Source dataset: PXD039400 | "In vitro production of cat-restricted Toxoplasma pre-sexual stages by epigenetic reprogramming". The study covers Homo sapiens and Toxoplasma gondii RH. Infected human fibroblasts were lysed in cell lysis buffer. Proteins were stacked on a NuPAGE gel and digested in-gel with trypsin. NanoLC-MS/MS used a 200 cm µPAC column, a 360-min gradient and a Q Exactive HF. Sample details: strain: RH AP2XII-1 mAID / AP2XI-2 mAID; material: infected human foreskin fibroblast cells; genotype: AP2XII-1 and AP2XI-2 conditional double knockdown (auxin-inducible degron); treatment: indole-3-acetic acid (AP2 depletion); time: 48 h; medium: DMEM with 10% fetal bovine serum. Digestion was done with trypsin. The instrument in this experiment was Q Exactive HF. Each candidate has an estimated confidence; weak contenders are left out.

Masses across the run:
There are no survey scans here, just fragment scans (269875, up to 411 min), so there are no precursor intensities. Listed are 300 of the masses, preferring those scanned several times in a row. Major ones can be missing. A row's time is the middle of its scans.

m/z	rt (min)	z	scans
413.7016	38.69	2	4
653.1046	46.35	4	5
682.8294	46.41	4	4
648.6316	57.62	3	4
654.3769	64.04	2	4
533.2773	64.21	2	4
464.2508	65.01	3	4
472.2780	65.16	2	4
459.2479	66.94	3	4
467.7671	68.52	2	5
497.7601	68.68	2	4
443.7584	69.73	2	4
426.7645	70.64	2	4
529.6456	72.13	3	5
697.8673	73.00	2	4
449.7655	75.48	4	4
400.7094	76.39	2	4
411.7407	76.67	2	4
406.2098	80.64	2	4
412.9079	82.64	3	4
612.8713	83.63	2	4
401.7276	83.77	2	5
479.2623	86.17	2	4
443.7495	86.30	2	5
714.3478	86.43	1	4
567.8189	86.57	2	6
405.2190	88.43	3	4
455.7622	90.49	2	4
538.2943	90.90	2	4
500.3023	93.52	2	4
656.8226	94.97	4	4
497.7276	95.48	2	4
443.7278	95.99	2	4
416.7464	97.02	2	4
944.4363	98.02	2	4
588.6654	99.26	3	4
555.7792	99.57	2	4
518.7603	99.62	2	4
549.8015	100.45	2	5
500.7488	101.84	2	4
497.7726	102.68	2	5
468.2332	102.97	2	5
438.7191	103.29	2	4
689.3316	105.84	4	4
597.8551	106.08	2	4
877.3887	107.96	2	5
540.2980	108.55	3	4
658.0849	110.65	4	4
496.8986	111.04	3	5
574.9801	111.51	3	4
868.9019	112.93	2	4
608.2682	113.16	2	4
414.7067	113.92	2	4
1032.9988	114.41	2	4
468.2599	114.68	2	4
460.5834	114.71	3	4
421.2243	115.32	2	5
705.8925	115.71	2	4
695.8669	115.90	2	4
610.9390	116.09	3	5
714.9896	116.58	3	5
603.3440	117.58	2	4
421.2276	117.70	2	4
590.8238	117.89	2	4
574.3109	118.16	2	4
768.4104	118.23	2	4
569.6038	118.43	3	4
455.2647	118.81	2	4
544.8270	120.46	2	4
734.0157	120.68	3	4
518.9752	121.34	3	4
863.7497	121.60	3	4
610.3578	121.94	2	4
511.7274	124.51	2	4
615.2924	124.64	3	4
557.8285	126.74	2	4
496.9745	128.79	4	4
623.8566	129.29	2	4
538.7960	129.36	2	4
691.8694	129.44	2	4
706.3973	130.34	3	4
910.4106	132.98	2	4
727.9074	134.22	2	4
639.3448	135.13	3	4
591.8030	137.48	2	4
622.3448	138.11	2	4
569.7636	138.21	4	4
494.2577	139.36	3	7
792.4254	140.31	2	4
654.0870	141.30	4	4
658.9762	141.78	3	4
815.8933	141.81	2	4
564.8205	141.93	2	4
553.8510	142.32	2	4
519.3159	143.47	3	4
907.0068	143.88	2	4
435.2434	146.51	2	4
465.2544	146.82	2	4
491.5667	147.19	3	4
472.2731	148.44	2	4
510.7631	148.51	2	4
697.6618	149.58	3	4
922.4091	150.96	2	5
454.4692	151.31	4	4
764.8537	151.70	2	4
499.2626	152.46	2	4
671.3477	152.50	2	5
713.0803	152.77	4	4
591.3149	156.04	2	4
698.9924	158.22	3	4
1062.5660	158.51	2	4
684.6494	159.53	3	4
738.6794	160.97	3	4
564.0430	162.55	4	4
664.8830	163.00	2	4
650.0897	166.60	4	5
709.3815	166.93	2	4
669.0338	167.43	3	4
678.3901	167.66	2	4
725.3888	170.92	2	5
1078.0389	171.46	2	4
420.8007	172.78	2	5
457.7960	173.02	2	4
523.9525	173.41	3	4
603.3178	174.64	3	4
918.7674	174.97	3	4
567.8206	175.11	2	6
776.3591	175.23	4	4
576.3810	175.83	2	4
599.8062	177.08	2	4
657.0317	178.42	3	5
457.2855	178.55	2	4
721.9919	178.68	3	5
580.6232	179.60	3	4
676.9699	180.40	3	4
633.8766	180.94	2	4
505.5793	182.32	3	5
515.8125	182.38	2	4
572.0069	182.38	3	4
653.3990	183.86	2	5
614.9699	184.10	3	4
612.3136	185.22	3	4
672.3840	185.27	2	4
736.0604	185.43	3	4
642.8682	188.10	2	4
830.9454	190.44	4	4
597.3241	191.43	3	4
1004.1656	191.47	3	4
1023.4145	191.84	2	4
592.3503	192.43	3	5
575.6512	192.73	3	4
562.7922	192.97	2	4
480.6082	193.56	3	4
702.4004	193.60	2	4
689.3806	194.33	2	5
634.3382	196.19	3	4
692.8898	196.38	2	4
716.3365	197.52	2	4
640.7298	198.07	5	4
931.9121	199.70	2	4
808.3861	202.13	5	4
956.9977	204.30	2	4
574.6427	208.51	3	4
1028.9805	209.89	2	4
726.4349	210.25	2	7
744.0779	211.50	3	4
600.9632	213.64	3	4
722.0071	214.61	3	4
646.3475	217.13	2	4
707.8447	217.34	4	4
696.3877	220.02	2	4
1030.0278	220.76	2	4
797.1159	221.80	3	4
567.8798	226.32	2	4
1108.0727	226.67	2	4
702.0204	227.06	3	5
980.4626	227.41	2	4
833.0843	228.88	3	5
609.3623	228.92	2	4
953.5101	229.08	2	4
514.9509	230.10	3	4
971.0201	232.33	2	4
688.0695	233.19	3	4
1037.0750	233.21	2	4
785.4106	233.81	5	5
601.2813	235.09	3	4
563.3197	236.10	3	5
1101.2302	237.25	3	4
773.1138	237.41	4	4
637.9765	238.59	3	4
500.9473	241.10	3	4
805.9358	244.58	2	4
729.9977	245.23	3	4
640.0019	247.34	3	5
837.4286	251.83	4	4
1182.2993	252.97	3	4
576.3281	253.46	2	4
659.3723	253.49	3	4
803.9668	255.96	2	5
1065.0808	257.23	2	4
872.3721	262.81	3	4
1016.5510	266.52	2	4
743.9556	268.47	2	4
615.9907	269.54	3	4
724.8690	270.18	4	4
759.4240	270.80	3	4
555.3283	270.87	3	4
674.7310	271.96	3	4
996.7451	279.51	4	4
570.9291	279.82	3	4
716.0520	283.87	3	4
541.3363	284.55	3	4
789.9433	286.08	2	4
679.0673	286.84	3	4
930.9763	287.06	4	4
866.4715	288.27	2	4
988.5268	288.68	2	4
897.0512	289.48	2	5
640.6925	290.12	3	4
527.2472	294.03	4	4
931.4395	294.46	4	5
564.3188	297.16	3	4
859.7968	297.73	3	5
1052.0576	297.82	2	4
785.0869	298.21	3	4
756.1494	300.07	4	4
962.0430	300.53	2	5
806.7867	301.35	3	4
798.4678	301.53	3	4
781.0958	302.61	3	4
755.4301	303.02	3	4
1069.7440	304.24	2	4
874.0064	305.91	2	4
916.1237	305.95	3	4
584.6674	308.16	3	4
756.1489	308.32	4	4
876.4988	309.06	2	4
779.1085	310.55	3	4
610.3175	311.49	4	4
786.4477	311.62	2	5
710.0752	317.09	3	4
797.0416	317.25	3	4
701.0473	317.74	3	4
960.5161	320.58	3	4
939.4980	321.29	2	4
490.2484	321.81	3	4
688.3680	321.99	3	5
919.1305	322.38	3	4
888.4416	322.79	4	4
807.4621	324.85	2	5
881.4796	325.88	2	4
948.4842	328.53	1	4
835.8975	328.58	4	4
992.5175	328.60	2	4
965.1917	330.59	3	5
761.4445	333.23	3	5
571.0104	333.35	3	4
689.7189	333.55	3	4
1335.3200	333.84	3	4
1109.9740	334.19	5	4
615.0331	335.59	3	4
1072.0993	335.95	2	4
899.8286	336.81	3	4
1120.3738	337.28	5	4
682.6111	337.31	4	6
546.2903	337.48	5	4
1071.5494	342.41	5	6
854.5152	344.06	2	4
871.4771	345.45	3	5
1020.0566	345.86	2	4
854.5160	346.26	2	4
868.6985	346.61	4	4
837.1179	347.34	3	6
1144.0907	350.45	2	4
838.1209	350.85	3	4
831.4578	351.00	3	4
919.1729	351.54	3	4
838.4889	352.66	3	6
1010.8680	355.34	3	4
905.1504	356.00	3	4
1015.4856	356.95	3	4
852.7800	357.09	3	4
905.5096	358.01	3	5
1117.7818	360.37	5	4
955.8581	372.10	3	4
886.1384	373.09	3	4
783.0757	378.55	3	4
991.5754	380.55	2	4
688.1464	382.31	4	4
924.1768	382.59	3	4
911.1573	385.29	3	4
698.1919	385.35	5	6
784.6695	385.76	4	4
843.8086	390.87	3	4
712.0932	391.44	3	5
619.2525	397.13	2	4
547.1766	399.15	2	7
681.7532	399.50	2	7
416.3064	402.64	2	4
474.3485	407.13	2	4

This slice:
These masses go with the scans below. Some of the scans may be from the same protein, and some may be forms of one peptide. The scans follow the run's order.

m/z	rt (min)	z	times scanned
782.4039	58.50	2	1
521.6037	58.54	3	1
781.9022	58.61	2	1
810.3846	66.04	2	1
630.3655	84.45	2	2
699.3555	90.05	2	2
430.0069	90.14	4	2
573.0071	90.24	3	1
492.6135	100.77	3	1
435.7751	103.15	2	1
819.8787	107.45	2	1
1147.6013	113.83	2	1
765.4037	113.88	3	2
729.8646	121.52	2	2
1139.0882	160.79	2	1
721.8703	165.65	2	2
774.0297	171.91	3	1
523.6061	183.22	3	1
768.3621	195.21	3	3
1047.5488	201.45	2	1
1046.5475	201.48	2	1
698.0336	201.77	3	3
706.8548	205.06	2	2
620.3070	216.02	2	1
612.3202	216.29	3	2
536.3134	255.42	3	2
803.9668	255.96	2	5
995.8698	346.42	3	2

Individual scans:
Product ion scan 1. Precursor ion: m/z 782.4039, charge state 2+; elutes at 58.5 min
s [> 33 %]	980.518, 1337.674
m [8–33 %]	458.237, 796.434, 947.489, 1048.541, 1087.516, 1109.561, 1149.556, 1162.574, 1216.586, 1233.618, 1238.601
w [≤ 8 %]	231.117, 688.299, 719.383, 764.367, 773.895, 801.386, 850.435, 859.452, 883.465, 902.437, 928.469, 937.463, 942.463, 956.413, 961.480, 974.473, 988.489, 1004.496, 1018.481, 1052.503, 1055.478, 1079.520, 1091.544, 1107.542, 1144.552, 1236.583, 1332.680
Matches:
1) VMVANTPMDTDKIK selected as M+1: firm
Ions assigned: b2 231.117; PMDTDK internal 688.299; y6 719.383; y7 850.435; y8 947.489; y9 1048.541; y10-H2O 1144.552; y10 1162.574; y11-NH3 1216.586; y11 1233.618; y12 1332.680

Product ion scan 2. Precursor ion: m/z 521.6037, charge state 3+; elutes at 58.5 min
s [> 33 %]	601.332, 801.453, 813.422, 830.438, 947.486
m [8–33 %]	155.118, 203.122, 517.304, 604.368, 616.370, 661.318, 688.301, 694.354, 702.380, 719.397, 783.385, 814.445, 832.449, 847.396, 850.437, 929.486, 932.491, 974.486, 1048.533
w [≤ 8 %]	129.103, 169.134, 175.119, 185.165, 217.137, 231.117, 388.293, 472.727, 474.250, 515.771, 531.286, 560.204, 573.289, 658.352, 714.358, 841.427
Matches:
1) VMVANTPMDTDKIK: firm
Ions assigned: y1-H2O 129.103; a2 203.122; b2 231.117; y3 388.293; y8²⁺ 474.250; y9-H2O²⁺ 515.771; PMDTD internal 560.204; y10-NH3²⁺ 573.289; y5 604.368; PMDTDK internal 688.301; y6 719.397; y7 850.437; y8-H2O 929.486; y8 947.486; y9 1048.533

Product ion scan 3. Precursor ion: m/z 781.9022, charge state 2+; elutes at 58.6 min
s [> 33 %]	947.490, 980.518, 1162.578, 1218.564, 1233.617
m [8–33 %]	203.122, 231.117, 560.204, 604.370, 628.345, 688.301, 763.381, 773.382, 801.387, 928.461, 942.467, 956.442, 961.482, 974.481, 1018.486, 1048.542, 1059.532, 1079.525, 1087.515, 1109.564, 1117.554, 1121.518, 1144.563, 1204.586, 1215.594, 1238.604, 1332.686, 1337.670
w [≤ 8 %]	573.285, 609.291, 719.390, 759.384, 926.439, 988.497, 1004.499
The same neutral mass as scan 2, at another charge and at about the same time. Recurring here: that scan's b2, y5, y6, y8 and y9.
Matches:
1) VMVANTPMDTDKIK: firm
Ions assigned: a2 203.122; b2 231.117; PMDTD internal 560.204; y10-NH3²⁺ 573.285; y5 604.370; PMDTDK internal 688.301; y6 719.390; precursor-NH3²⁺ 773.382; y8 947.490; y9 1048.542; y10-H2O 1144.563; y10 1162.578; y11 1233.617; y12 1332.686

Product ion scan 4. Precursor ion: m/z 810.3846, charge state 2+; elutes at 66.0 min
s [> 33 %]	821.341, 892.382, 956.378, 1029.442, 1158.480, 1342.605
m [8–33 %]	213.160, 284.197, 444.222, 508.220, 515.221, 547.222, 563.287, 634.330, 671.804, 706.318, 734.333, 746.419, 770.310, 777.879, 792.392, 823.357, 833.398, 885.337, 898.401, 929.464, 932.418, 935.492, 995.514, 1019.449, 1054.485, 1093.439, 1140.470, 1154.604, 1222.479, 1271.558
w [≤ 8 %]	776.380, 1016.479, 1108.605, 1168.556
Matches:
1) VIAIEHADFDGM[+15.9949]ER selected as M+1: firm
Ions assigned: b2 213.160; b3 284.197; y4-CH4SO 444.222; y4 508.220; y9-CH4SO²⁺ 515.221; y9²⁺ 547.222; y6-CH4SO 706.318; y6 770.310; precursor-CH4SO²⁺ 777.879; y7-CH4SO 821.341; y7 885.337; y8-CH4SO 892.382; y8 956.378; y9-CH4SO 1029.442; y9 1093.439; y10-CH4SO 1158.480; b11 1168.556; y10 1222.479; y11-CH4SO 1271.558; y12-CH4SO 1342.605

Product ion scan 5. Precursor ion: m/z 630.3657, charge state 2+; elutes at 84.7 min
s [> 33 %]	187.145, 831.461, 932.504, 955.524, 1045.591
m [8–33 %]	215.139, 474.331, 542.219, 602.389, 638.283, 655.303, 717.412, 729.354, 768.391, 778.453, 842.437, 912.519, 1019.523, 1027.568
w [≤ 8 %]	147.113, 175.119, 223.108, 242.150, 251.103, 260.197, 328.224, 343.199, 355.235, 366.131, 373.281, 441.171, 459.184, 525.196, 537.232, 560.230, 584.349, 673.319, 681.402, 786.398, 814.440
Matches:
1) TIITNDGATILK: firm
Ions assigned: y1 147.113; a2 187.145; b2 215.139; y2 260.197; b3 328.224; GATI internal 343.199; y3 373.281; y4 474.331; y6 602.389; y7 717.412; b8-H2O 768.391; b8 786.398; y8-NH3 814.440; y8 831.461; y9 932.504; y10-H2O 1027.568; y10 1045.591

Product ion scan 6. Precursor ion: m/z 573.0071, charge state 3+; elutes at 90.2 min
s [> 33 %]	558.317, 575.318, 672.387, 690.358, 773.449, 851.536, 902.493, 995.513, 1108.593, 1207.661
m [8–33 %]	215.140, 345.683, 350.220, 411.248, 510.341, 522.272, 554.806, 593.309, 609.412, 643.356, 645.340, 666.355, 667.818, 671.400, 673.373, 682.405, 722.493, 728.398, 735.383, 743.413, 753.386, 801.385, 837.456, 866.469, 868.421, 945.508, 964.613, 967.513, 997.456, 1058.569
Matches:
1) LKEHASSLELVHIIK: good
Ions assigned: LVH internal 350.220; y4 510.341; b10²⁺ 554.806; y5 609.412; b6 666.355; y6 722.493; b7-H2O 735.383; b7 753.386; y7 851.536; b8 866.469; y8 964.613; a9 967.513; b9 995.513; b10 1108.593; b11 1207.661

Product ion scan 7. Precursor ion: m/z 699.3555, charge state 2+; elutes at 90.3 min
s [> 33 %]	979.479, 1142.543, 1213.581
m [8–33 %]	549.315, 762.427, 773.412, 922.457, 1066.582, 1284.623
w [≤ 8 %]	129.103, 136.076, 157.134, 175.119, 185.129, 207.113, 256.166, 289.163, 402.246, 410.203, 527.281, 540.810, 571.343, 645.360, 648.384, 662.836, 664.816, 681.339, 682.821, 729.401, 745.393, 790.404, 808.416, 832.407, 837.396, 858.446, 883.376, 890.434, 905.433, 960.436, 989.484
Matches:
1) IAAYGC[+57.0215]NVFINR: firm
Ions assigned: immonium Y 136.076; a2 157.134; y1 175.119; b2 185.129; b3 256.166; y2 289.163; y3 402.246; y4 549.315; y5 648.384; y6-NH3 745.393; y6 762.427; y7-NH3 905.433; y7 922.457; y8 979.479; y9 1142.543; y10 1213.581; y11 1284.623

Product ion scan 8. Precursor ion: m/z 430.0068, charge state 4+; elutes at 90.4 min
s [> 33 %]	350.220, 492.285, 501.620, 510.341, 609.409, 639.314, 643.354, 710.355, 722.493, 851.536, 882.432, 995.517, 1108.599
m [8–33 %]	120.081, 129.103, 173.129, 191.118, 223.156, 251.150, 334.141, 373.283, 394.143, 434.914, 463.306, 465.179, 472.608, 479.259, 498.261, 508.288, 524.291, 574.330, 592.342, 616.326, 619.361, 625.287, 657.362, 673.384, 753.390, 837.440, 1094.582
The same neutral mass as scan 6, in a different charge state and at about the same time. Recurring here: that scan's b7, b9, b10, y4, y5, y6 and y7.
Matches:
1) LKEHASSLELVHIIK: firm
Ions assigned: y1-H2O 129.103; LVH internal 350.220; y3 373.283; LVHI internal 463.306; ELVH internal 479.259; b9²⁺ 498.261; b4 508.288; y4 510.341; y5 609.409; y6 722.493; b7 753.390; y7 851.536; b9 995.517; b10 1108.599
Likely also present: FADFMVK [z=2] - b3 334.141; y4 524.291; y5 639.314; y6 710.355

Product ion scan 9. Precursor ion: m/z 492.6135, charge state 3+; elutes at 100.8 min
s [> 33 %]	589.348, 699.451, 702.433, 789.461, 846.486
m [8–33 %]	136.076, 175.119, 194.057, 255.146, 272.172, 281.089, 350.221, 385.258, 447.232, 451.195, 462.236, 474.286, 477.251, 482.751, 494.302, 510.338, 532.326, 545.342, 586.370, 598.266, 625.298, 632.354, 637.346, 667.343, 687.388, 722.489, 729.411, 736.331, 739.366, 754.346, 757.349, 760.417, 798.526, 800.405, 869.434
Relative to scan 8, this peptide measures about 241.18 Da lighter. The peaks in common include that scan's y4 and y6. Moved by the same mass: that scan's b9 to 754.346 (b7 here).
Matches:
1) EHASSLELVHIIK: good
Ions assigned: y4 510.338; b6 625.298; y6 722.489; b7-H2O 736.331; b7 754.346

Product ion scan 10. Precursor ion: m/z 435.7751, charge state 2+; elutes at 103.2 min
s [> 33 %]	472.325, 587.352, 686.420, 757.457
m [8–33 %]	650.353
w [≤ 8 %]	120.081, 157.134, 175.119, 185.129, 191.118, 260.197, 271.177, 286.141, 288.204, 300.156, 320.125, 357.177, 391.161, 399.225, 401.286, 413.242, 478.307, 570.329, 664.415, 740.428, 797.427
Matches:
1) IAVDAILR: firm
Ions assigned: a2 157.134; y1 175.119; b2 185.129; y2-NH3 271.177; AVD internal 286.141; y2 288.204; DAI internal 300.156; AVDA internal 357.177; b4 399.225; y3 401.286; DAIL internal 413.242; y4 472.325; y5-NH3 570.329; y5 587.352; y6 686.420; y7-NH3 740.428; y7 757.457

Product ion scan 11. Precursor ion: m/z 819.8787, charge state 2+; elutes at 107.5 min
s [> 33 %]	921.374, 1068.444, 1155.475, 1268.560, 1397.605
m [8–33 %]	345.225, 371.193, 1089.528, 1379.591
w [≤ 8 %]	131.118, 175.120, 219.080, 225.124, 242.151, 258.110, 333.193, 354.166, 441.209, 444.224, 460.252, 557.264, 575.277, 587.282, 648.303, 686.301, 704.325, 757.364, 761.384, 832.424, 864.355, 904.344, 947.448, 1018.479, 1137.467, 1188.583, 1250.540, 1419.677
Matches:
1) LQEISFGC[+57.0215]EDDGLR: firm
Ions assigned: y1 175.120; b2-NH3 225.124; b2 242.151; QE internal 258.110; y3 345.225; b3-NH3 354.166; b3 371.193; y4 460.252; y5-H2O 557.264; y5 575.277; y6 704.325; y7 864.355; y8-NH3 904.344; y8 921.374; y9 1068.444; y10-H2O 1137.467; y10 1155.475; y11-H2O 1250.540; y11 1268.560; y12-H2O 1379.591; y12 1397.605
Likely also present: M[+15.9949]ATEVAADALGEEWK [z=2] - b2 219.080; y2 333.193; y5 648.303; y6 761.384; y7 832.424; y8 947.448; y9 1018.479; y10 1089.528

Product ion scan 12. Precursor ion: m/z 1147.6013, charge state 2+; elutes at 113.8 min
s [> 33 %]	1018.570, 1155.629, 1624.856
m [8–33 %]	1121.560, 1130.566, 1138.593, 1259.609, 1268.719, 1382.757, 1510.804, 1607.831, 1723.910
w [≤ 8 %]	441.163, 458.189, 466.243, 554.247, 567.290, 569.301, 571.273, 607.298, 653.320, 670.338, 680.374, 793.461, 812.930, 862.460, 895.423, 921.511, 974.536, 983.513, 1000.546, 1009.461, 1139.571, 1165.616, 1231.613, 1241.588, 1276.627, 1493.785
Matches:
1) QAEELVNQNIHPQIITAGYR: firm
Ions assigned: b4-NH3 441.163; b4 458.189; y4 466.243; b5-NH3 554.247; y5 567.290; b5 571.273; b6-NH3 653.320; b6 670.338; y6 680.374; y7 793.461; y14²⁺ 812.930; y15²⁺ 862.460; b8-NH3 895.423; y8 921.511; y17-H2O²⁺ 974.536; y9-H2O 1000.546; b9-NH3 1009.461; y9 1018.570; b10-H2O 1121.560; precursor-H2O²⁺ 1138.593; b10 1139.571; y10 1155.629; b11-NH3 1259.609; y11 1268.719; b11 1276.627; y12 1382.757; y13-NH3 1493.785; y13 1510.804; y14-NH3 1607.831; y14 1624.856; y15 1723.910

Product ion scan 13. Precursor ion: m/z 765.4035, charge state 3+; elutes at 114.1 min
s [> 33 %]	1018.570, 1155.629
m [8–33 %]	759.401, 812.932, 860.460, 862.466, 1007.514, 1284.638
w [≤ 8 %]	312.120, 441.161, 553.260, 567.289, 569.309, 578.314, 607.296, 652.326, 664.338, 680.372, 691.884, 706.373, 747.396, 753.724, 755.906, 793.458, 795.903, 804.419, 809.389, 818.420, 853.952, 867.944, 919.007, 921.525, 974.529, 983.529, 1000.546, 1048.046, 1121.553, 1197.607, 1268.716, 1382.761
Same neutral mass as scan 12, at another charge and at about the same time. Recurring here: scan 12's y7, y8, y9, y10, y11, y12, y14²⁺ and y15²⁺.
Matches:
1) QAEELVNQNIHPQIITAGYR: firm
Ions assigned: b3-NH3 312.120; b4-NH3 441.161; b5-H2O 553.260; y5 567.289; y10-H2O²⁺ 569.309; y10²⁺ 578.314; b6-H2O 652.326; y6 680.372; y12²⁺ 691.884; y13-NH3²⁺ 747.396; y13²⁺ 755.906; precursor-H2O³⁺ 759.401; y7 793.458; y14-NH3²⁺ 804.419; y14²⁺ 812.932; y15-NH3²⁺ 853.952; y15²⁺ 862.466; y16²⁺ 919.007; y8 921.525; y17-H2O²⁺ 974.529; y17²⁺ 983.529; y9-H2O 1000.546; y9 1018.570; y18²⁺ 1048.046; b10-H2O 1121.553; y10 1155.629; y11 1268.716; y12 1382.761

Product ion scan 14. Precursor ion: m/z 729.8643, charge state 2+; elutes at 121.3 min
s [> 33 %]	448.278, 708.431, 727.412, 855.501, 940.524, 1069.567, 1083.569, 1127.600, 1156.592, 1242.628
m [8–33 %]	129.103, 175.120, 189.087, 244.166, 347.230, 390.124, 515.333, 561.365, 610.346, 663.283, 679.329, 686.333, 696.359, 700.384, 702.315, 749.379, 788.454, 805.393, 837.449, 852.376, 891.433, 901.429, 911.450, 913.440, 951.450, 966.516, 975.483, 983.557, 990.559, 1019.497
Matches:
1) [+42.0106]-M[+15.9949]ISEGGVPDVLQR: good
Ions assigned: y1 175.120; y4 515.333; y6 727.412; y9 940.524; y10 1069.567; y11 1156.592
Likely also present: DTNGSQFFITTVK [z=2] - y3 347.230; y4 448.278; y5 561.365; y6 708.431; y7 855.501; y8 983.557

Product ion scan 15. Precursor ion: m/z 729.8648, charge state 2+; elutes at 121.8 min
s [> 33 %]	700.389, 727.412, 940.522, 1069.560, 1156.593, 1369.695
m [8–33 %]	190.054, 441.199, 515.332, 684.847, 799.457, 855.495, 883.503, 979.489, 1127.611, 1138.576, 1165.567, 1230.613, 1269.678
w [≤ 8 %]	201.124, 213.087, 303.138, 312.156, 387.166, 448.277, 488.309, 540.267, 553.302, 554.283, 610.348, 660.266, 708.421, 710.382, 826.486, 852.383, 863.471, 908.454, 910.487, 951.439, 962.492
Same precursor as scan 14. Shared peaks include that scan's y4, y6, y9, y10 and y11.
Matches:
1) [+42.0106]-M[+15.9949]ISEGGVPDVLQR: good
Ions assigned: b1 190.054; IS internal 201.124; PD internal 213.087; b2 303.138; VPD internal 312.156; y4 515.332; PDVLQ internal 553.302; y6-NH3 710.382; y6 727.412; y7 826.486; y8 883.503; y9 940.522; y10 1069.560; y11-H2O 1138.576; y11 1156.593; y12 1269.678

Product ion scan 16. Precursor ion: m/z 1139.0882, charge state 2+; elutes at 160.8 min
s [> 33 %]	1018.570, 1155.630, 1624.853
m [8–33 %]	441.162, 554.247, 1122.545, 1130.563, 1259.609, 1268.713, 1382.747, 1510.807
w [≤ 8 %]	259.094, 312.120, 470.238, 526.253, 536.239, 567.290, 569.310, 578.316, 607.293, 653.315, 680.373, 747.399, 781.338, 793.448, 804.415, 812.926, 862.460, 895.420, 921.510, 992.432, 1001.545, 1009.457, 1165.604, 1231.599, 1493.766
Compared with scan 12, the neutral mass is about 17.03 Da lighter. Recurring here: that scan's y9, y10, y11, y12, y13, y14, y14²⁺ and y15²⁺. Shifted by that mass: that scan's b4 to 441.162, b5 to 554.247, b6 to 653.315, b10 to 1122.545, b11 to 1259.609.
Matches:
1) [-17.0265]-QAEELVNQNIHPQIITAGYR: firm
Ions assigned: EE internal 259.094; b3 312.120; b4 441.162; NQNI internal 470.238; a5 526.253; b5-H2O 536.239; b5 554.247; y5 567.290; y10-H2O²⁺ 569.310; y10²⁺ 578.316; b6 653.315; y6 680.373; y13-NH3²⁺ 747.399; y7 793.448; y14-NH3²⁺ 804.415; y14²⁺ 812.926; y15²⁺ 862.460; b8 895.420; y8 921.510; b9-NH3 992.432; y9-NH3 1001.545; b9 1009.457; y9 1018.570; b10 1122.545; precursor-NH3²⁺ 1130.563; y10 1155.630; a11 1231.599; b11 1259.609; y11 1268.713; y12 1382.747; y13-NH3 1493.766; y13 1510.807; y14 1624.853

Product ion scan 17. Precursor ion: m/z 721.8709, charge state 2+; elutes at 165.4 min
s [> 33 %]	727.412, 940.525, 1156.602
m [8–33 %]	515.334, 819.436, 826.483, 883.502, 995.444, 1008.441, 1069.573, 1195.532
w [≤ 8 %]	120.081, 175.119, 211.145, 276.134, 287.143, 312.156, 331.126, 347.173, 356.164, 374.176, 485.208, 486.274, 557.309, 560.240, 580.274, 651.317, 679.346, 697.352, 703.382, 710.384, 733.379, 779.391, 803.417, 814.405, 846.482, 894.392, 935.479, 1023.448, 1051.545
Compared with scan 14, this peptide measures about 15.99 Da lighter. The peaks in common include scan 14's y1, y4, y6, y9, y10 and y11.
Matches:
1) [+42.0106]-MISEGGVPDVLQR: firm
Ions assigned: y1 175.119; b2 287.143; VPD internal 312.156; SEGG internal 331.126; b3-H2O 356.164; b3 374.176; b4-H2O 485.208; y4 515.334; b5 560.240; y6-NH3 710.384; y6 727.412; y7 826.483; y8 883.502; y9 940.525; y10 1069.573; y11 1156.602

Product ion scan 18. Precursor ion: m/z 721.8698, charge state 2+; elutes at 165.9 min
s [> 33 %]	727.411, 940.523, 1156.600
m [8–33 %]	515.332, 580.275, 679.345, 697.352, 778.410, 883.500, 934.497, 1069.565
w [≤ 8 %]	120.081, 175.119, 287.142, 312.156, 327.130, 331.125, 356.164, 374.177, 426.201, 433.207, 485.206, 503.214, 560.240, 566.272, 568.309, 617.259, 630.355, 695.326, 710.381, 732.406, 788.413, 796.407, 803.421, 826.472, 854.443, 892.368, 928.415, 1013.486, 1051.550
The same precursor as scan 17. The peaks in common include that scan's y1, y4, y6, y7, y8, y9, y10 and y11.
Matches:
1) [+42.0106]-MISEGGVPDVLQR: firm
Ions assigned: y1 175.119; b2 287.142; VPD internal 312.156; SEGG internal 331.125; b3-H2O 356.164; b3 374.177; b4-H2O 485.206; b4 503.214; y4 515.332; b5 560.240; b6 617.259; y5 630.355; y6-NH3 710.381; y6 727.411; y7 826.472; y8 883.500; b9 928.415; y9 940.523; y10-H2O 1051.550; y10 1069.565; y11 1156.600

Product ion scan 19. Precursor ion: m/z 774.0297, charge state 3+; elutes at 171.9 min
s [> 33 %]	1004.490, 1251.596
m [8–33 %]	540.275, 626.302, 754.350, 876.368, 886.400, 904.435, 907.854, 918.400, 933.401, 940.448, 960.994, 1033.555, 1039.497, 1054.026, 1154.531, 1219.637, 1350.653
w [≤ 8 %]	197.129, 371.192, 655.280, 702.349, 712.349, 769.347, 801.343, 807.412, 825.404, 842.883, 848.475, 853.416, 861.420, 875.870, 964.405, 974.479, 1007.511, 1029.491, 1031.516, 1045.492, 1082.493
Matches:
1) LQEISFGC[+57.0215]EDDGLREYLM[+15.9949]K selected as M+1: tentative
Ions assigned: b3 371.192; y13-CH4SO²⁺ 769.347; y13²⁺ 801.343; y15-CH4SO²⁺ 886.400; y15²⁺ 918.400

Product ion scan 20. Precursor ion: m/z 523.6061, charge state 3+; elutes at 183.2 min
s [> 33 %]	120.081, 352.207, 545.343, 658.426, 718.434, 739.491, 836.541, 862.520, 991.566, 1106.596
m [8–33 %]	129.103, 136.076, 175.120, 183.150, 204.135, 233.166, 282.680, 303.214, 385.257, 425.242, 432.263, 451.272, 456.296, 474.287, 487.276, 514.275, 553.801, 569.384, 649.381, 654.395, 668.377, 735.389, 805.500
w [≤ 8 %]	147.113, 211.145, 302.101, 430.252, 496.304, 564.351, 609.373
Matches:
1) DSFLDEGFILEKR: firm
Ions assigned: immonium F 120.081; y1 175.120; DEG internal 302.101; y2 303.214; y3 432.263; y8-H2O²⁺ 487.276; y4 545.343; y9²⁺ 553.801; y5 658.426; y6 805.500; y7 862.520; y8 991.566; y9 1106.596

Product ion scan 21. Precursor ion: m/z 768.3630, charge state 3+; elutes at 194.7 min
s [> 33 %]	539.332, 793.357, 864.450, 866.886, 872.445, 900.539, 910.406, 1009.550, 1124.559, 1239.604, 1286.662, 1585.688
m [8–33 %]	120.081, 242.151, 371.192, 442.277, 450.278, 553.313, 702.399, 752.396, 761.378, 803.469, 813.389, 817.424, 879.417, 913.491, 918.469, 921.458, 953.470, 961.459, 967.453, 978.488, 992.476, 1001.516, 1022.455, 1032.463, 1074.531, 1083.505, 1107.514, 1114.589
Compared with scan 11, this peptide measures about 664.32 Da heavier. Shared peaks include scan 11's b2 and b3. Shifted by that mass: that scan's y3 to 1009.550 (y8 here), y4 to 1124.559 (y9 here), y5 to 1239.604 (y10 here), y8 to 1585.688 (y13 here).
Matches:
1) LQEISFGC[+57.0215]EDDGLREYLMK: good
Ions assigned: immonium F 120.081; b2 242.151; b3 371.192; y13²⁺ 793.357; y14²⁺ 866.886; y15²⁺ 910.406; y8 1009.550; y17-H2O²⁺ 1022.455; y9 1124.559; y10 1239.604; y13 1585.688

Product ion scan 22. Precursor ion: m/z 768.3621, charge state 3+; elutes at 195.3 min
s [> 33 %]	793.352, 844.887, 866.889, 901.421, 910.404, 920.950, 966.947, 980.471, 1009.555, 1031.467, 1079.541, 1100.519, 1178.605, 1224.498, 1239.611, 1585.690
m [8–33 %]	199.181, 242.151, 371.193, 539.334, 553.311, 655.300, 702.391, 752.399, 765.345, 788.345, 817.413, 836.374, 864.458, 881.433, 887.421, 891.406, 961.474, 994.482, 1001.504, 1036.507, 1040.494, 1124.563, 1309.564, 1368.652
Same precursor as scan 21. Shared peaks include scan 21's b2, b3, y8, y10, y13, y13²⁺, y14²⁺ and y15²⁺.
Matches:
1) LQEISFGC[+57.0215]EDDGLREYLMK: firm
Ions assigned: b2 242.151; b3 371.193; y13²⁺ 793.352; y14²⁺ 866.889; y15²⁺ 910.404; y16²⁺ 966.947; y8 1009.555; y17²⁺ 1031.467; y10 1239.611; y11 1368.652; y13 1585.690

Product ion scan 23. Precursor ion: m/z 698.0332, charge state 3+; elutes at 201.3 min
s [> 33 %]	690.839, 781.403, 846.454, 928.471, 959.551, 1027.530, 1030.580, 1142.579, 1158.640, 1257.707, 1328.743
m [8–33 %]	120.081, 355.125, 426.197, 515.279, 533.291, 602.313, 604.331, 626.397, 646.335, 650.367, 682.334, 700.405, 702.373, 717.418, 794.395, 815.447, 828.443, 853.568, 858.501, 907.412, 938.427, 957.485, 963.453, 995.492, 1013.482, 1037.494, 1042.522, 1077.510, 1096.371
Matches:
1) VSVDSFEAVQALELAEKEK: firm
Ions assigned: immonium F 120.081; y4-H2O 515.279; y4 533.291; y5 604.331; y6 717.418; y7-H2O 828.443; y7 846.454; y8 959.551; y9 1030.580; y10 1158.640; y11 1257.707; y12 1328.743

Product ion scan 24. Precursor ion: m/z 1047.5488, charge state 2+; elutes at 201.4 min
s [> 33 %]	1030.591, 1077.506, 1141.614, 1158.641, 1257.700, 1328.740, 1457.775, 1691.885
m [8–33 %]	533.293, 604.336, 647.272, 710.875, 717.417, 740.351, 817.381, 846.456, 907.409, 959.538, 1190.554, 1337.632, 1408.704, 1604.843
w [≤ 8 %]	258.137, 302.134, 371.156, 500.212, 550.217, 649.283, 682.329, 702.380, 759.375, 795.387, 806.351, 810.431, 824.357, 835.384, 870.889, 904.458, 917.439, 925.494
Matches:
1) VSVDSFEAVQALELAEKEK selected as M+2: firm
Ions assigned: SVD internal 302.134; y4 533.293; y5 604.336; y6 717.417; b8-H2O 817.381; b8 835.384; y7 846.456; y8 959.538; y9 1030.591; y10-NH3 1141.614; y10 1158.641; y11 1257.700; y12 1328.740; y13 1457.775; y14 1604.843; y15 1691.885

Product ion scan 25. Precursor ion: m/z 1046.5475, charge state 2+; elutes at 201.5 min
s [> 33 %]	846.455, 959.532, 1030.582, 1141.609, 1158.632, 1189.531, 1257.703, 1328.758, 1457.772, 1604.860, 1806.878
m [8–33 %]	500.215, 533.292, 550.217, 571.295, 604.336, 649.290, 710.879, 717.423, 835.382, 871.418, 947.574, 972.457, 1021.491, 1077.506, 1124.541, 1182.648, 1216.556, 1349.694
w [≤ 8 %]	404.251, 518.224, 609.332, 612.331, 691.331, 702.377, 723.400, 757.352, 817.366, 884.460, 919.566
Same neutral mass as scan 23, at another charge and at about the same time. The peaks in common include scan 23's y5, y6, y7, y8, y9, y10, y11 and y12.
Matches:
1) VSVDSFEAVQALELAEKEK: firm
Ions assigned: y3 404.251; y4 533.292; y5 604.336; y6 717.423; b8-H2O 817.366; b8 835.382; y7 846.455; y8 959.532; y9 1030.582; y10-NH3 1141.609; y10 1158.632; y11 1257.703; y12 1328.758; y13 1457.772; y14 1604.860; y16 1806.878

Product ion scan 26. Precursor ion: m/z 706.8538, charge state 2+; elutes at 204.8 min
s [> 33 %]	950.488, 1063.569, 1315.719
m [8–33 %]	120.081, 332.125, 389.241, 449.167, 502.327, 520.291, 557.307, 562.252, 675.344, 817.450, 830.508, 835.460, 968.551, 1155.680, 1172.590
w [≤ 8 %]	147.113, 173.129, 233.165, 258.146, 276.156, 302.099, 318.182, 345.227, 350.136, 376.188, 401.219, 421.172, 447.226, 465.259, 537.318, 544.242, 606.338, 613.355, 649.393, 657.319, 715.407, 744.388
Compared with scan 20, this peptide measures about 156.10 Da lighter. Moved by the same mass: that scan's y2 to 147.113 (y1 here), y3 to 276.156 (y2 here), y4 to 389.241 (y3 here), y5 to 502.327 (y4 here), y6 to 649.393 (y5 here).
Matches:
1) DSFLDEGFILEK: firm
Ions assigned: immonium F 120.081; y1 147.113; y2-H2O 258.146; y2 276.156; DEG internal 302.099; GFI internal 318.182; b3-H2O 332.125; b3 350.136; FLD internal 376.188; y3 389.241; EGFI internal 447.226; DEGF internal 449.167; y4 502.327; y5 649.393; y7-H2O 817.450; y7 835.460; y8 950.488; y9 1063.569

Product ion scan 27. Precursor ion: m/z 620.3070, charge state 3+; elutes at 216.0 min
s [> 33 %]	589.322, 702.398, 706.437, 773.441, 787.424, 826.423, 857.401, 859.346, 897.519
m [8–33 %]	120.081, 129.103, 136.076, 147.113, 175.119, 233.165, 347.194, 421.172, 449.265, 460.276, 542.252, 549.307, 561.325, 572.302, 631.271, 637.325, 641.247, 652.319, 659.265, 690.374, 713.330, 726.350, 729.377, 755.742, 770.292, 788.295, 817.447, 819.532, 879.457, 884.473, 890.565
Matches:
1) VSVDSFEAVQALELAEK with an aluminium ion in place of three protons (+23.958 Da) (unlocalised): good
Ions assigned: immonium F 120.081; y1-H2O 129.103; y1 147.113; y3 347.194; y4 460.276; y5-NH3 572.302; y5 589.322; a6 631.271; b6-H2O 641.247; b6 659.265; y6 702.398; b7-H2O 770.292; y7 773.441; b7 788.295; b8 859.346; y8-NH3 884.473

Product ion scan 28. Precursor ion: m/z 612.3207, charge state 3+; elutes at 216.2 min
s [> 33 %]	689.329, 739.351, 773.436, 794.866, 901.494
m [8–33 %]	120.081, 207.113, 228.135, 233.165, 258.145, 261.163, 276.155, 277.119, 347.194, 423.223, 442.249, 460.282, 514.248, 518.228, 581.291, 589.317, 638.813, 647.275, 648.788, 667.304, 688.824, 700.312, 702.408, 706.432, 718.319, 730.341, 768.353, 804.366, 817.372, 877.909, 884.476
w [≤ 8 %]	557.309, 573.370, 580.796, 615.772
Relative to scan 27, this peptide measures about 23.96 Da lighter. Recurring here: that scan's y3, y4, y5, y6 and y7.
Matches:
1) VSVDSFEAVQALELAEK: good
Ions assigned: immonium F 120.081; y2-H2O 258.145; y2 276.155; y3 347.194; y8-H2O²⁺ 442.249; y4 460.282; y5 589.317; y6 702.408; y7 773.436; b8-H2O 817.372; y8-NH3 884.476; y8 901.494

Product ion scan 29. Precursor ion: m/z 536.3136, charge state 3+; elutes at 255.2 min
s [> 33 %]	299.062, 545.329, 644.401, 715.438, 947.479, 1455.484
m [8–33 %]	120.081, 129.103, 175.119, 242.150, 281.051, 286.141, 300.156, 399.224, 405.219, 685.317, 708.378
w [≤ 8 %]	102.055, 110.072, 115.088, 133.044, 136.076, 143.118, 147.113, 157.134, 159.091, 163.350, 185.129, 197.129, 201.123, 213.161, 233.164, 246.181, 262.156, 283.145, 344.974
Matches:
1) LQYFVGAIAVGELVK: firm
Ions assigned: immonium E 102.055; immonium F 120.081; y1-H2O 129.103; immonium Y 136.076; y1 147.113; AI-CO internal 157.134; AI internal 185.129; LV internal 213.161; b2 242.150; y2 246.181; VGE internal 286.141; GEL internal 300.156; VGEL internal 399.224; b3 405.219; y5 545.329; y6 644.401; b6 708.378; y7 715.438

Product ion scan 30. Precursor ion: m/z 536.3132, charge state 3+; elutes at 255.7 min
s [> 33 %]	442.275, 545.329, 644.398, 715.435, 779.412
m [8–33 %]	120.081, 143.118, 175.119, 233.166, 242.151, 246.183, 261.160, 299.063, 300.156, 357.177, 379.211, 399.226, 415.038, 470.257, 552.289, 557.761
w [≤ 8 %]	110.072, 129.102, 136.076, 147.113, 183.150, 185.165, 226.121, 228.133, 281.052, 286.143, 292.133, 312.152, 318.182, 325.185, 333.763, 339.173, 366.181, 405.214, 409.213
Same precursor as scan 29. Shared peaks include scan 29's b2, b3, y1, y2, y5, y6 and y7.
Matches:
1) LQYFVGAIAVGELVK: firm
Ions assigned: immonium F 120.081; y1-H2O 129.102; immonium Y 136.076; y1 147.113; VGA internal 228.133; b2 242.151; y2 246.183; VGE internal 286.143; QY internal 292.133; GEL internal 300.156; AVGE internal 357.177; VGEL internal 399.226; b3 405.214; y5 545.329; b4 552.289; y6 644.398; y7 715.435; b7 779.412

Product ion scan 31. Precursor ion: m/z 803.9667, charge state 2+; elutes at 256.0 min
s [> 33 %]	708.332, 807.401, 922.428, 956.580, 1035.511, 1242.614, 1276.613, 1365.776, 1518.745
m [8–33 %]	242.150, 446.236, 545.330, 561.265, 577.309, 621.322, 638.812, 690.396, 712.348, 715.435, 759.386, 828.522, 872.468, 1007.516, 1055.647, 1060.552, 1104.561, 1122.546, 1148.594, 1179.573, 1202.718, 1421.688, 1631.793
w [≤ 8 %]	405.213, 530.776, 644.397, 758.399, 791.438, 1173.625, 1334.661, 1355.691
The same neutral mass as scan 29, at another charge. The peaks in common include that scan's b2, b3, y5, y6 and y7.
Matches:
1) LQYFVGAIAVGELVK: firm
Ions assigned: b2 242.150; b3 405.213; y5 545.330; y6 644.397; y7 715.435; y8 828.522; y10 956.580; y11 1055.647; y12 1202.718; y13 1365.776

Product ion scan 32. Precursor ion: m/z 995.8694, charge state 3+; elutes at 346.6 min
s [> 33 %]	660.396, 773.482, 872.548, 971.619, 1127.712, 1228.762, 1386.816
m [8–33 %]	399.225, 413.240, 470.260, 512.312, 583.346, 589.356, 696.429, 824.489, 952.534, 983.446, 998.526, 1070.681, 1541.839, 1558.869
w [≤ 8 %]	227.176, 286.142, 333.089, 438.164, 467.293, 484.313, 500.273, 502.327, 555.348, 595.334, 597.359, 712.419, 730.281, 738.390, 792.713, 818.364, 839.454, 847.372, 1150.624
Matches:
1) ILADVALQQDTVC[+57.0215]GDGTTGVVVLASELLK: firm
Ions assigned: b2 227.176; ADV internal 286.142; C[+57.0215]GD internal 333.089; LADV internal 399.225; b4 413.240; y4-H2O 484.313; y4 502.327; b5 512.312; y11-H2O²⁺ 555.348; b6 583.346; y5 589.356; y6 660.396; b7 696.429; y7 773.482; b8 824.489; y8 872.548; b9 952.534; y9 971.619; y10 1070.681; y11 1127.712; b11-H2O 1150.624; y12 1228.762; y14 1386.816; y16-NH3 1541.839; y16 1558.869

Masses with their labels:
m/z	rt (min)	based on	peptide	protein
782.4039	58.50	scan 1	VMVANTPMDTDKIK selected as M+1	CCT-beta (A0A125YLE5)
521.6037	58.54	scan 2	VMVANTPMDTDKIK	CCT-beta (A0A125YLE5)
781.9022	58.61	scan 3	VMVANTPMDTDKIK	CCT-beta (A0A125YLE5)
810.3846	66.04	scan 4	VIAIEHADFDGM[+15.9949]ER selected as M+1	CCT-beta (A0A125YLE5)
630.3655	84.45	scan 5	TIITNDGATILK	CCT-beta (A0A125YLE5)
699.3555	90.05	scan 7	IAAYGC[+57.0215]NVFINR	CCT-beta (A0A125YLE5)
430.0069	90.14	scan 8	LKEHASSLELVHIIK	CCT-beta (A0A125YLE5)
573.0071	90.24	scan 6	LKEHASSLELVHIIK	CCT-beta (A0A125YLE5)
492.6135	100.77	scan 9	EHASSLELVHIIK	CCT-beta (A0A125YLE5)
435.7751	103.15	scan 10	IAVDAILR	CCT-beta (A0A125YLE5)
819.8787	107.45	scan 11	LQEISFGC[+57.0215]EDDGLR	CCT-beta (A0A125YLE5)
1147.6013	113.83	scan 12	QAEELVNQNIHPQIITAGYR	CCT-beta (A0A125YLE5)
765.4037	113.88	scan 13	QAEELVNQNIHPQIITAGYR	CCT-beta (A0A125YLE5)
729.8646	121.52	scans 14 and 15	[+42.0106]-M[+15.9949]ISEGGVPDVLQR	CCT-beta (A0A125YLE5)
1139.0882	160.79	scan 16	[-17.0265]-QAEELVNQNIHPQIITAGYR	CCT-beta (A0A125YLE5)
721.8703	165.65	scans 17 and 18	[+42.0106]-MISEGGVPDVLQR	CCT-beta (A0A125YLE5)
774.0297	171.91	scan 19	LQEISFGC[+57.0215]EDDGLREYLM[+15.9949]K selected as M+1 (only a guess)	CCT-beta (A0A125YLE5), if the peptide is right
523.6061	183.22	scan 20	DSFLDEGFILEKR	CCT-beta (A0A125YLE5)
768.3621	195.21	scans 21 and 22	LQEISFGC[+57.0215]EDDGLREYLMK	CCT-beta (A0A125YLE5)
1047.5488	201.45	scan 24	VSVDSFEAVQALELAEKEK selected as M+2	CCT-beta (A0A125YLE5)
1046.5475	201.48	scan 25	VSVDSFEAVQALELAEKEK	CCT-beta (A0A125YLE5)
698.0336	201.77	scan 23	VSVDSFEAVQALELAEKEK	CCT-beta (A0A125YLE5)
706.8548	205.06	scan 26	DSFLDEGFILEK	CCT-beta (A0A125YLE5)
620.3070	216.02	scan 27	VSVDSFEAVQALELAEK, carrying an aluminium ion in place of three protons (+23.958 Da) at an undetermined site	CCT-beta (A0A125YLE5)
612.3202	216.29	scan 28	VSVDSFEAVQALELAEK	CCT-beta (A0A125YLE5)
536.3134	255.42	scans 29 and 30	LQYFVGAIAVGELVK	CCT-beta (A0A125YLE5)
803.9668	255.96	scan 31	LQYFVGAIAVGELVK	CCT-beta (A0A125YLE5)
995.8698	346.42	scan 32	ILADVALQQDTVC[+57.0215]GDGTTGVVVLASELLK	CCT-beta (A0A125YLE5)

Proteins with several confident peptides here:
- Scans 1, 2, 3, 4, 5, 6, 7, 8, 9, 10, 11, 12, 13, 14, 15, 16, 17, 18, 20, 21, 22, 23, 24, 25, 26, 27, 28, 29, 30, 31 and 32: 17 peptides of CCT-beta (BN1205_103530, A0A125YLE5, Toxoplasma gondii). These scans cover residues 1-13, 25-39, 65-76, 87-135, 145-163, 184-206, 214-226, 240-253, 259-277, 285-296 and 312-325 of its 568 residues. Scan 19 may belong here too.